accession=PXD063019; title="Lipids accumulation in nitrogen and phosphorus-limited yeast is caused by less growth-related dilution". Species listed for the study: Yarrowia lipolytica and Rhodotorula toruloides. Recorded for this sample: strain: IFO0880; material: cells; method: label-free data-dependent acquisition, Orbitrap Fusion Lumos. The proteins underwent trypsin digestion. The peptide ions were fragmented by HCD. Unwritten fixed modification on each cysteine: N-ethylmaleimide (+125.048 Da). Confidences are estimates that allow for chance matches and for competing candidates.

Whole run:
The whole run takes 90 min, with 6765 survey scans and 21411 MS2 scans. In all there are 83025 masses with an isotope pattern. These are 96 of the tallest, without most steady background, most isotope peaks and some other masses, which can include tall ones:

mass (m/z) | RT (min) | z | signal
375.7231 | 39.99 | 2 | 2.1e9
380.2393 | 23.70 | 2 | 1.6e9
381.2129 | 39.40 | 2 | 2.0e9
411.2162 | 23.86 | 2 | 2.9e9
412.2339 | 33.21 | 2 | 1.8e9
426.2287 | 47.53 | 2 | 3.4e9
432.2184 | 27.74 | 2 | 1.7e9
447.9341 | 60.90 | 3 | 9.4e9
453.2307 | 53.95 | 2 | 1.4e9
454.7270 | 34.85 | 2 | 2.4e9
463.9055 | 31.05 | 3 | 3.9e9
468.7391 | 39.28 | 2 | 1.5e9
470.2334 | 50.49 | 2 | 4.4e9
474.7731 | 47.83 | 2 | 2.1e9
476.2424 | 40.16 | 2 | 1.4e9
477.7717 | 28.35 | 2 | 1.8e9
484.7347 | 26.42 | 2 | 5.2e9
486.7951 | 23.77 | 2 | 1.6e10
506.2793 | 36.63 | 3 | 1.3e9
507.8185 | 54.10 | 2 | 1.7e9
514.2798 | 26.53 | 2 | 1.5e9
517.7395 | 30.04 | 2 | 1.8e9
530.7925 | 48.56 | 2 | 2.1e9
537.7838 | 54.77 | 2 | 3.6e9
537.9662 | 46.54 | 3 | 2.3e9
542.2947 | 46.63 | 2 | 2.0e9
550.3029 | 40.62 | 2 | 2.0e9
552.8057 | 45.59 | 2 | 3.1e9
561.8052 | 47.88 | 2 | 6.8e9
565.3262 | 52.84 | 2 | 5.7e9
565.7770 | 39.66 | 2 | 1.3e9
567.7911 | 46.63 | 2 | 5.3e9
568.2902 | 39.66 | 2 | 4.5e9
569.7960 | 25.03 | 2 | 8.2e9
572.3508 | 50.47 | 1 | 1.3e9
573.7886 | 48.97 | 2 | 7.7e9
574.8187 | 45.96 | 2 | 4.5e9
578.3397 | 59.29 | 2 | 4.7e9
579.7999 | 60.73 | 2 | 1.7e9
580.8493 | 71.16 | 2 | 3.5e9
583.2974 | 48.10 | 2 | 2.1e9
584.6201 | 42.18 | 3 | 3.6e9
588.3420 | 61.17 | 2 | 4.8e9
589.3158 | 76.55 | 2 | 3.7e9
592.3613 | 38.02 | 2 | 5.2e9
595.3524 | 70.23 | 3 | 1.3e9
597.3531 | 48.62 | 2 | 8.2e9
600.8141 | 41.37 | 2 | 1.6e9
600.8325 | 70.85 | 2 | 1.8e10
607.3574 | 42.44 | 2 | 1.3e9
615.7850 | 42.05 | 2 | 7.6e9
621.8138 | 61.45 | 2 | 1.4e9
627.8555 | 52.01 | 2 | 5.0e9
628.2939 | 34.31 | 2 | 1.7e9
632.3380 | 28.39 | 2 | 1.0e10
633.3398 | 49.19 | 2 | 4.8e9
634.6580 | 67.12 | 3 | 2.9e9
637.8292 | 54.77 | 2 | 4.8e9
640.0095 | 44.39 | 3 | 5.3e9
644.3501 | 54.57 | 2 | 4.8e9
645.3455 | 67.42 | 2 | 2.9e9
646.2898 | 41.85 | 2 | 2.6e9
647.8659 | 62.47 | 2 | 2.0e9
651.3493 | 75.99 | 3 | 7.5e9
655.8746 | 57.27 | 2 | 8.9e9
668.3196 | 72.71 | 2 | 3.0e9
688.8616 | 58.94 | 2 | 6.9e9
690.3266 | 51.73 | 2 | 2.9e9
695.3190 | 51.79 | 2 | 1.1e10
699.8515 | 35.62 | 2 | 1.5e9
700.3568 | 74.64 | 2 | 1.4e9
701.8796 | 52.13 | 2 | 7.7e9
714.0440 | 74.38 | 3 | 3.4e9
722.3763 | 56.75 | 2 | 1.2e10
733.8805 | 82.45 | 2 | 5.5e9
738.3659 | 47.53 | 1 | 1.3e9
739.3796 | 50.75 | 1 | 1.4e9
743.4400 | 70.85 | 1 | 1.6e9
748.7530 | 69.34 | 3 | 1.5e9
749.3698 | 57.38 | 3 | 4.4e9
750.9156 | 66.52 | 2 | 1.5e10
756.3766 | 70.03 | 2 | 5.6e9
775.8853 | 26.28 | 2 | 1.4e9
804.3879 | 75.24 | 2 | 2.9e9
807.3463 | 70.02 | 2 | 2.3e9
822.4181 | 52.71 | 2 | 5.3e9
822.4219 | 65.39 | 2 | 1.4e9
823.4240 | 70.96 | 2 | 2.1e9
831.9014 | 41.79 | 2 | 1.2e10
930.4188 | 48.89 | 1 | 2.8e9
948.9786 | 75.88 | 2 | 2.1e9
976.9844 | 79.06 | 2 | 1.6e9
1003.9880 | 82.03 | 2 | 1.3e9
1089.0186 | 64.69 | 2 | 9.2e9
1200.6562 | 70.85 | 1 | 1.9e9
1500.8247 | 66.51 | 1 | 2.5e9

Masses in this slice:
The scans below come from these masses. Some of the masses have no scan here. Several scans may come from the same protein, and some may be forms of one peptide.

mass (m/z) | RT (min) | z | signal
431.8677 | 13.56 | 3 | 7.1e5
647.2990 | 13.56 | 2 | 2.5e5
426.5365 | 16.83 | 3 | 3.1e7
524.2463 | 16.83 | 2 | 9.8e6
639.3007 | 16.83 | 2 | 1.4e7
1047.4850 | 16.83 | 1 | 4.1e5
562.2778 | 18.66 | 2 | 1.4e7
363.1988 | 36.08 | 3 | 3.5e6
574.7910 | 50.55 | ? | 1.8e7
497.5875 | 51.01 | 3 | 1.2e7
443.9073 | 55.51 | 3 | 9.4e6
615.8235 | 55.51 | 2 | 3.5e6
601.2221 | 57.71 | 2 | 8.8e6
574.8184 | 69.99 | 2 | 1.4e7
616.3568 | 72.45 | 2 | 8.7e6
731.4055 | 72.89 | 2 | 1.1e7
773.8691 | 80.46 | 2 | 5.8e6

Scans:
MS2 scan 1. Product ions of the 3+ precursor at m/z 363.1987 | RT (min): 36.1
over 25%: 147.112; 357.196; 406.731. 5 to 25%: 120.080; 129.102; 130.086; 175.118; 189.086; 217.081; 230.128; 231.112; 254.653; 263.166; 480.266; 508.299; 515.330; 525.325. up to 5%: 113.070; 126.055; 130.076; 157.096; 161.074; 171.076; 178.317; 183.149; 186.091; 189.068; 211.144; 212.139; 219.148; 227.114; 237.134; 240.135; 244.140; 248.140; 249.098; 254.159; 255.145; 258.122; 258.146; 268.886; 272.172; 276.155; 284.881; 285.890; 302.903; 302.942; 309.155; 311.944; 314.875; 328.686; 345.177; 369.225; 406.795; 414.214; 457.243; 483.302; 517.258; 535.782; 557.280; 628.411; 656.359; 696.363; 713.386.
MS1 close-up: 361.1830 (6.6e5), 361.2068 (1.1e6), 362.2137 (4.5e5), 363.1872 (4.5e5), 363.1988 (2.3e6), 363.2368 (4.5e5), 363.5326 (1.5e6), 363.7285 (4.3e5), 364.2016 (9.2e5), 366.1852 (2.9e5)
Rank 1: QFVGMPRPR (99%)
What each peak is:
Imm-F	120.080
internal VG-CO	129.102
internal VG	157.096
internal GM-CO	161.074
y1	175.118
internal GM	189.068
a2	248.140
y2-H2O	254.159
y4-NH3^2+	254.653
y2-NH3	255.145
b2-H2O	258.122
y4^2+	263.166
y2	272.172
y5^2+	328.686
y6^2+	357.196
y7^2+	406.731
b4-H2O	414.214
b8^2+	457.243
y8^2+	480.266
y4-NH3	508.299
y4	525.325
y5	656.359
y6-NH3	696.363
y6	713.386

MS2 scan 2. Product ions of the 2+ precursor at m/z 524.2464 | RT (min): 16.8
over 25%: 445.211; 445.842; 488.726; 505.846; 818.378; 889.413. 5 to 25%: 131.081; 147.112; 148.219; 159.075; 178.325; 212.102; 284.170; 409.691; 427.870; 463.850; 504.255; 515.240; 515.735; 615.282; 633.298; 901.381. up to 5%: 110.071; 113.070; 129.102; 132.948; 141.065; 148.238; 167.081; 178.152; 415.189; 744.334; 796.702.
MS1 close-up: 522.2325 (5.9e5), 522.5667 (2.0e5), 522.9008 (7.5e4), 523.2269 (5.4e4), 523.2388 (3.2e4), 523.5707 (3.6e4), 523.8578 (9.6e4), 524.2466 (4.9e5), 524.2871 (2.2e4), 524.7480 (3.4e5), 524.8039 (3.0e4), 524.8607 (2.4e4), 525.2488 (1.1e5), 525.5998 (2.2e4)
Rank 1: ASAGQEGYHK (99%)
What each peak is:
Imm-H	110.071
y1-H2O	129.102
a2	131.081
b2-H2O	141.065
y1	147.112
b2	159.075
b3-H2O	212.102
y2	284.170
y7^2+	409.691
b5	415.189
y8^2+	445.211
y9^2+	488.726
y4	504.255
precursor-H2O^2+	515.240
precursor-NH3^2+	515.735
y5-H2O	615.282
y5	633.298
y6-NH3	744.334
y7	818.378
y8	889.413
b9	901.381

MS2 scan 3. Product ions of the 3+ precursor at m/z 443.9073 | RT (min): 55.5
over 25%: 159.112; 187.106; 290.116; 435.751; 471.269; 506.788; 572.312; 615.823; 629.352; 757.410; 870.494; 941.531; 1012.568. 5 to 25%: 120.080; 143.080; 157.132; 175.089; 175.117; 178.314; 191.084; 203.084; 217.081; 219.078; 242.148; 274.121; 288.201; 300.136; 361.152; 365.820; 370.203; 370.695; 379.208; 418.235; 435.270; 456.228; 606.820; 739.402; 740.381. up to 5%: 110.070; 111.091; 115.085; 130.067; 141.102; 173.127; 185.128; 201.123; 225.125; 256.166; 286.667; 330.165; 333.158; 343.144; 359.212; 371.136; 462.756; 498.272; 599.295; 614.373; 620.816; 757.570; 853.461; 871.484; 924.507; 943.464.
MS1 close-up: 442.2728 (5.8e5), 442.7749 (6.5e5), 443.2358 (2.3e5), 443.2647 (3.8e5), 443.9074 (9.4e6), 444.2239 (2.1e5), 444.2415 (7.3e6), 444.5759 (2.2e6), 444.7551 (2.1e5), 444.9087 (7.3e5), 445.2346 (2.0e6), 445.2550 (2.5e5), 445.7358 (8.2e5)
Rank 1: VSMAALQGHFIR (99%)
What each peak is:
Imm-H	110.070
internal AA-CO	115.085
Imm-F	120.080
internal AA	143.080
internal AL-CO	157.132
a2	159.112
internal MA-CO	175.089
y1	175.117
internal AL	185.128
b2	187.106
internal SM-CO	191.084
internal MA	203.084
internal SM	219.078
internal LQ	242.148
internal AAL	256.166
internal MAA	274.121
y4^2+	286.667
y2	288.201
internal SMA	290.116
b3-H2O	300.136
internal SMAA	361.152
y6-NH3^2+	370.695
y6^2+	379.208
y3	435.270
y7^2+	435.751
y8-NH3^2+	462.756
y8^2+	471.269
y9-NH3^2+	498.272
y9^2+	506.788
y10^2+	572.312
y11-H2O^2+	606.820
y11^2+	615.823
y5	629.352
b8-H2O	740.381
y6	757.410
y7-NH3	853.461
y7	870.494
y8-NH3	924.507
y8	941.531
y9	1012.568

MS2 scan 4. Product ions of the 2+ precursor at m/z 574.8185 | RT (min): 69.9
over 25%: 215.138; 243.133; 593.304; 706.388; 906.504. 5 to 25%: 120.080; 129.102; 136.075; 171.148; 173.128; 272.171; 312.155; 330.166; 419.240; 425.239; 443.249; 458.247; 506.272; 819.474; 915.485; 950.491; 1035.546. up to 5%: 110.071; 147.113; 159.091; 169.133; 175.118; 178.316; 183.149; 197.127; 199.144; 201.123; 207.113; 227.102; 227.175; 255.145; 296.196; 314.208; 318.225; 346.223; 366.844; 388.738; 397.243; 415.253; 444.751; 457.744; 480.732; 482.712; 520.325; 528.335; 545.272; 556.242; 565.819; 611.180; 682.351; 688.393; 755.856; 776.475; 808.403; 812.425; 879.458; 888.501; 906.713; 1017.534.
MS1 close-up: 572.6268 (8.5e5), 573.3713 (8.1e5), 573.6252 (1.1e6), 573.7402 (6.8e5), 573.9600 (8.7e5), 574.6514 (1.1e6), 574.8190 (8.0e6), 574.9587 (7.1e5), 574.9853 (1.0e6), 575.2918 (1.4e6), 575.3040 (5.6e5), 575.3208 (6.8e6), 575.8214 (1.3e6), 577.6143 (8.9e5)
Rank 1: LESLLSSFPR (99%)
What each peak is:
Imm-F	120.080
internal SL-CO	173.128
y1	175.118
internal SL	201.123
a2	215.138
internal LL	227.175
b2	243.133
y2-NH3	255.145
y2	272.171
internal SLL-H2O	296.196
b3-H2O	312.155
internal SLL	314.208
b3	330.166
a4	415.253
y3	419.240
b4-H2O	425.239
b4	443.249
y8-H2O^2+	444.751
y4	506.272
precursor-H2O^2+	565.819
y5	593.304
y6	706.388
y7	819.474
y8-H2O	888.501
y8	906.504
y9-H2O	1017.534
y9	1035.546

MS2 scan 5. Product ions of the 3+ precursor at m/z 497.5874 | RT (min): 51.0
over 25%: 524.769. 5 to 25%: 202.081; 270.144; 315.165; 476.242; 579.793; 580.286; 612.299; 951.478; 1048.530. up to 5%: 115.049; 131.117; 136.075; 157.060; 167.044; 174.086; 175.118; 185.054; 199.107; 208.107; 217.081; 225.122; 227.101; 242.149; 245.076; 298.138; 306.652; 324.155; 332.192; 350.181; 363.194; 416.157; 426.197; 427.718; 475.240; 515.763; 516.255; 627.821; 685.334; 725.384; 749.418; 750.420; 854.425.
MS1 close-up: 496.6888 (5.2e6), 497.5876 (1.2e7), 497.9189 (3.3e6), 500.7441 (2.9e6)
Rank 1: SNLQPPELHFH[Oxidation]R (70%)
What each peak is:
a2	174.086
y1	175.118
b2-NH3	185.054
internal PE-CO	199.107
b2	202.081
internal PE	227.101
internal LQ	242.149
b3-NH3	298.138
y4^2+	306.652
b3	315.165
internal PPE	324.155
y5^2+	363.194
b4-NH3	426.197
y6^2+	427.718
y3	475.240
y7^2+	476.242
y8-H2O^2+	515.763
y8-NH3^2+	516.255
y8^2+	524.769
y9-H2O^2+	579.793
y9-NH3^2+	580.286
y4	612.299
y5	725.384
y6	854.425
y7	951.478
y8	1048.530

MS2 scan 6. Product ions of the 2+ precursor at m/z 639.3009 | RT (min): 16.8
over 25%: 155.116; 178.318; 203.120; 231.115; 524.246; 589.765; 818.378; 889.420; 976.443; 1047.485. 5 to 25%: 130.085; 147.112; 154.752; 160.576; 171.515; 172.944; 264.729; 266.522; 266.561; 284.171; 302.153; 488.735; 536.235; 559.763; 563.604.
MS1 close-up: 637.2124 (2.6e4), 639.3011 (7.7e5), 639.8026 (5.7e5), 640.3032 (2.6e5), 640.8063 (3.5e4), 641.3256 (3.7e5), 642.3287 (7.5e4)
Against scan 2, this peptide measures about 230.11 Da heavier. The two peak together, so the shorter may have broken off the longer in the ion source. Recurring here: that scan's y1, y2, y7 and y8.
Rank 1: VMASAGQEGYHK (99%)
What each peak is:
y1-NH3	130.085
y1	147.112
a2	203.120
b2	231.115
y2	284.171
b3	302.153
y10^2+	524.246
y11^2+	589.765
y7	818.378
y8	889.420
y9	976.443
y10	1047.485

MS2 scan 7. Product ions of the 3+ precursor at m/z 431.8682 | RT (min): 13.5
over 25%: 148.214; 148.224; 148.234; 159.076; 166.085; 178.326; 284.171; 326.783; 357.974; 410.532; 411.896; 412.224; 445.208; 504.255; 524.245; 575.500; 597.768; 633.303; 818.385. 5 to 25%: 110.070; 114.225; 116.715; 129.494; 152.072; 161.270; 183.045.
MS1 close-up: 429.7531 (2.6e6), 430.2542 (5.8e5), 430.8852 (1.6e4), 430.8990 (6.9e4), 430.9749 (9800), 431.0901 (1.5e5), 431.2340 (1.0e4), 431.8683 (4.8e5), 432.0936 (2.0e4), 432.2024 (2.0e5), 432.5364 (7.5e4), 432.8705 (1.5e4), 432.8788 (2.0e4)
Relative to scan 6, the neutral mass is about 16.00 Da heavier. The peaks in common include scan 6's y2, y7 and y10^2+. Shifted by that mass, divided by the ion's charge: that scan's y11^2+ to 597.768.
Rank 1: VM[Oxidation]ASAGQEGYHK (99%)
What each peak is:
Imm-H	110.070
y2	284.171
precursor-CH4SO^3+	410.532
y8^2+	445.208
y4	504.255
y10^2+	524.245
y11^2+	597.768
y5	633.303
y7	818.385

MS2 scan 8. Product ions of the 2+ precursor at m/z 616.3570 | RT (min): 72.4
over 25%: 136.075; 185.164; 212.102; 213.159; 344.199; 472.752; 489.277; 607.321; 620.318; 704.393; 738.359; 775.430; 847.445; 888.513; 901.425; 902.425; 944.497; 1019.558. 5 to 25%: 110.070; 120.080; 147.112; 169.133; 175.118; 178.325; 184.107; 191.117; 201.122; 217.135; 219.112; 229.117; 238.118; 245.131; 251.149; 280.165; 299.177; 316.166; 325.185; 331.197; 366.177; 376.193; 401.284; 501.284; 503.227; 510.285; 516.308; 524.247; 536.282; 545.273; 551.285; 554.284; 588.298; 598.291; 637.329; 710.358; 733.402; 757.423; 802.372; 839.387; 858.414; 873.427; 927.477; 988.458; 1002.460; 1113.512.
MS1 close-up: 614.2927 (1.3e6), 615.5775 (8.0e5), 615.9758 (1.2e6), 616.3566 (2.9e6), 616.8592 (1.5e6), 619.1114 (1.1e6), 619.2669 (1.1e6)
Rank 1: VLMLASTDIIR (99%)
What each peak is:
y1	175.118
a2	185.164
internal DI-CO	201.122
b2	213.159
internal LM-CO	217.135
internal DI	229.117
internal LM	245.131
internal MLA	316.166
b3	344.199
y3	401.284
y9-H2O^2+	501.284
y9^2+	510.285
y4	516.308
y6	704.393
y7-H2O	757.423
y7	775.430
y8	888.513
b9	944.497
y9	1019.558

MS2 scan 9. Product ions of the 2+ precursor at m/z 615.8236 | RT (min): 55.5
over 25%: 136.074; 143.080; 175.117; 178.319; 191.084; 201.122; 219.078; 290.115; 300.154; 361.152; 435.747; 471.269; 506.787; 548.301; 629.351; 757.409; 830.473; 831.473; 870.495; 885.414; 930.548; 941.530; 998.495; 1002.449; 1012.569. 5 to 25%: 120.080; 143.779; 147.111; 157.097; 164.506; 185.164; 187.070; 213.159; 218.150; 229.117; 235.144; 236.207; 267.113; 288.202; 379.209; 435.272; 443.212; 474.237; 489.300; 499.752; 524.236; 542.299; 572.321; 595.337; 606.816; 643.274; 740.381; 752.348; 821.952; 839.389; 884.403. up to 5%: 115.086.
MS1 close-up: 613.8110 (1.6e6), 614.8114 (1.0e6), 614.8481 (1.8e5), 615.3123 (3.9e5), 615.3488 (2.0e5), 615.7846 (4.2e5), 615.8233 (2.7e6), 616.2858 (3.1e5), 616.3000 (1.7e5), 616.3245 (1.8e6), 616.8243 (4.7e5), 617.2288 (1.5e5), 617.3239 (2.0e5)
Compared with scan 3, this peptide measures about 99.07 Da lighter. The two peak together, so the shorter may have broken off the longer in the ion source. The peaks in common include that scan's y6, y6^2+, y7, y7^2+, y8, y8^2+, y9 and y9^2+.
Rank 1: SMAALQGHFIR (99%)
What each peak is:
internal AA-CO	115.086
Imm-F	120.080
internal AA	143.080
y1	175.117
a2	191.084
b2	219.078
y2	288.202
b3	290.115
b4	361.152
y6^2+	379.209
y3	435.272
y7^2+	435.747
y8^2+	471.269
b5	474.237
y9^2+	506.787
y4	572.321
precursor-H2O^2+	606.816
y5	629.351
y6-NH3	740.381
y6	757.409
y7	870.495
y8	941.530
y9	1012.569

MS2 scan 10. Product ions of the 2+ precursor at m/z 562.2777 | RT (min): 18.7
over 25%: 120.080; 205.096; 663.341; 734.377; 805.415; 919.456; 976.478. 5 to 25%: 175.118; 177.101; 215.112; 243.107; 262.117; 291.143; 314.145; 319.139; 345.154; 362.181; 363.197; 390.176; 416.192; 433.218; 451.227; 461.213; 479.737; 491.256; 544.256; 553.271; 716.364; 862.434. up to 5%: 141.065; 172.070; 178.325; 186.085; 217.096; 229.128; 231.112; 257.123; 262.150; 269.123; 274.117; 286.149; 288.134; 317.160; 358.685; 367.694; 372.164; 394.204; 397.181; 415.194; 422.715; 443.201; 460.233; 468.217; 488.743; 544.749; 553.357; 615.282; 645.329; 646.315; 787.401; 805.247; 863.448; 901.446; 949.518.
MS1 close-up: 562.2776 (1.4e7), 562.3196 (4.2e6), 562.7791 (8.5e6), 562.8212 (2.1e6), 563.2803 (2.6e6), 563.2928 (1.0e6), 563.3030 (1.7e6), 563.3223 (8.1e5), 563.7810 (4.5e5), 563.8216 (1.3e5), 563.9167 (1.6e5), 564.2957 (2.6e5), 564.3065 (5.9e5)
Rank 1: FGGGAATAQTSR (99%)
What each peak is:
Imm-F	120.080
internal GGG	172.070
y1	175.118
a2	177.101
internal GGA	186.085
b2	205.096
internal GGGA	243.107
internal GGAA	257.123
b3	262.117
y2	262.150
a4	291.143
b4	319.139
y7-H2O^2+	358.685
a5	362.181
y3	363.197
y7^2+	367.694
b5-H2O	372.164
b5	390.176
y8-H2O^2+	394.204
y9-H2O^2+	422.715
a6	433.218
b6-H2O	443.201
y10-H2O^2+	451.227
y10^2+	460.233
b6	461.213
y11-H2O^2+	479.737
y11^2+	488.743
y4	491.256
b7-H2O	544.256
precursor-H2O^2+	553.271
b8-H2O	615.282
y6-H2O	645.329
y6-NH3	646.315
y6	663.341
y7-H2O	716.364
y7	734.377
y8-H2O	787.401
y8	805.415
y9	862.434
y10-H2O	901.446
y10	919.456
y11	976.478

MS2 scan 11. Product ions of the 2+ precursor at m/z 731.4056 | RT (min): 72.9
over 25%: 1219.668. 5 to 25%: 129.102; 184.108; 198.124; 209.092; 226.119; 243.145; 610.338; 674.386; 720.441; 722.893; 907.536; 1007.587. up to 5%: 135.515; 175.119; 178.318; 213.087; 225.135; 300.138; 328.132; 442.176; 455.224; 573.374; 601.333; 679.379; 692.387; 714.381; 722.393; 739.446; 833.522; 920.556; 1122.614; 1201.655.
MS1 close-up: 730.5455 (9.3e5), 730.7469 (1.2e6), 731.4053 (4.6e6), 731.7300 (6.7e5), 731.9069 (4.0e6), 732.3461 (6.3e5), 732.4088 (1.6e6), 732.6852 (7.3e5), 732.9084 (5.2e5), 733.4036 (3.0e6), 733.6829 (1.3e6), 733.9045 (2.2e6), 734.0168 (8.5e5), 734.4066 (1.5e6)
Rank 1: NKPDSSIFATLLR (99%)
What each peak is:
y1	175.119
internal PD	213.087
b2-H2O	225.135
b2-NH3	226.119
b2	243.145
b4	455.224
y5	573.374
y11-H2O^2+	601.333
y11^2+	610.338
y12^2+	674.386
y6	720.441
precursor-NH3^2+	722.893
y7	833.522
y8	920.556
y9	1007.587
y10	1122.614
y11-H2O	1201.655
y11	1219.668

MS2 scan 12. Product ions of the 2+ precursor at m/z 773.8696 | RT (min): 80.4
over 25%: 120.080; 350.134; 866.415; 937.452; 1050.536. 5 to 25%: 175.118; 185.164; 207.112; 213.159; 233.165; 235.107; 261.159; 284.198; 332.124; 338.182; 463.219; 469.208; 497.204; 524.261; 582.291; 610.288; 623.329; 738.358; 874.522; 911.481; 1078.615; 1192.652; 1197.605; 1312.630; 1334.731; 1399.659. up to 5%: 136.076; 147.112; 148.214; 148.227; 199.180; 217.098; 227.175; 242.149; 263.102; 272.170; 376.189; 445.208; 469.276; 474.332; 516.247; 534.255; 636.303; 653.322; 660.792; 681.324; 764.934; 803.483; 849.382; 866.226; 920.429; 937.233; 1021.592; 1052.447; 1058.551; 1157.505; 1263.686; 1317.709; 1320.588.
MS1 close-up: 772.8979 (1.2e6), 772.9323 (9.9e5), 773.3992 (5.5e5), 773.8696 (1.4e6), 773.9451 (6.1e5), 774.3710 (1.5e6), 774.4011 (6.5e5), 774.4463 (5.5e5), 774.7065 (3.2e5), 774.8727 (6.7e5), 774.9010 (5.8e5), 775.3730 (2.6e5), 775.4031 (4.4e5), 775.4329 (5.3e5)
Rank 1: FSDFLAQDVWYR (99%)
What each peak is:
Imm-F	120.080
Imm-Y	136.076
y1	175.118
a2	207.112
b2-H2O	217.098
internal FL-CO	233.165
b2	235.107
internal FL	261.159
internal DF	263.102
b3-H2O	332.124
y2	338.182
b3	350.134
internal DFL	376.189
internal SDFL	463.219
a4	469.208
b4	497.204
y3	524.261
a5	582.291
b5	610.288
y4	623.329
b6	681.324
y5	738.358
y6-NH3	849.382
y6	866.415
y7-NH3	920.429
y7	937.452
y8	1050.536
y9	1197.605
y10	1312.630
y11	1399.659

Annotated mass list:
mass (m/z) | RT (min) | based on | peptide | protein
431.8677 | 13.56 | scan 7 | VM[Oxidation]ASAGQEGYHK | rRNA adenine N(6)-methyltransferase (A0A0K3CQG8)
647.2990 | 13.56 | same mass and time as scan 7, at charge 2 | VM[Oxidation]ASAGQEGYHK | rRNA adenine N(6)-methyltransferase (A0A0K3CQG8)
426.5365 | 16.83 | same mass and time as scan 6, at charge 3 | VMASAGQEGYHK | rRNA adenine N(6)-methyltransferase (A0A0K3CQG8)
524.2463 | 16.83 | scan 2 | ASAGQEGYHK | rRNA adenine N(6)-methyltransferase (A0A0K3CQG8)
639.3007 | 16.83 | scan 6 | VMASAGQEGYHK | rRNA adenine N(6)-methyltransferase (A0A0K3CQG8)
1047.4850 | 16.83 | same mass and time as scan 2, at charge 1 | ASAGQEGYHK | rRNA adenine N(6)-methyltransferase (A0A0K3CQG8)
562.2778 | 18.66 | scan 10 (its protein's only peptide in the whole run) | FGGGAATAQTSR | BY PROTMAP: gi|342319647|gb|EGU11594.1| Proteophosphoglycan ppg4 [Rhodotorula glutinis ATCC 204091] (A0A0K3CCH4) (rests on one peptide)
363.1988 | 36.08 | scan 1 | QFVGMPRPR | Cytoplasm protein (A0A511KMF0)
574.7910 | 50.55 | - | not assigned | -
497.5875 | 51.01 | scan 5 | SNLQPPELHFH[Oxidation]R (uncertain) | rRNA adenine N(6)-methyltransferase (A0A0K3CQG8), if the peptide is right
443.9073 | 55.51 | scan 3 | VSMAALQGHFIR | BCS1 N terminal-domain containing protein (A0A0K3CGN4)
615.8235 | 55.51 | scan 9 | SMAALQGHFIR | BCS1 N terminal-domain containing protein (A0A0K3CGN4)
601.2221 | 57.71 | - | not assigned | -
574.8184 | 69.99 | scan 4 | LESLLSSFPR | Cytoplasm protein (A0A511KMF0)
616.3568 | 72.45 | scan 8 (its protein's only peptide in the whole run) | VLMLASTDIIR | Putative late endosome to vacuole transport-related protein (A0A2T0AEC4) (rests on one peptide)
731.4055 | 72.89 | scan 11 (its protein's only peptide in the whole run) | NKPDSSIFATLLR | BY PROTMAP: gi|472582692|gb|EMS20370.1| pentatricopeptide repeat protein [Rhodosporidium toruloides NP11] gi|647398986|emb|CDR43350.1| RHTO0S08e00386g1_1 [Rhodosporidium toruloides] (A0A0K3CD92) (rests on one peptide)
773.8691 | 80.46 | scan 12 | FSDFLAQDVWYR | Cytoplasm protein (A0A511KMF0)

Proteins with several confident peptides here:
- Scans 1, 4 and 12: 3 peptides of Cytoplasm protein (Rt10032_c15g5565, A0A511KMF0). These scans cover residues 1012-1023 and 1391-1409 of its 1927 residues.
- Scans 2, 6 and 7: 2 peptides of rRNA adenine N(6)-methyltransferase (FGENESH: predicted gene_16.130, A0A0K3CQG8). These scans cover residues 244-255 of its 392 residues. Scan 5 may belong here too.
- Scans 3 and 9: 2 peptides of BCS1 N terminal-domain containing protein (FGENESH: predicted gene_3.623, A0A0K3CGN4). These scans cover residues 468-479 of its 518 residues.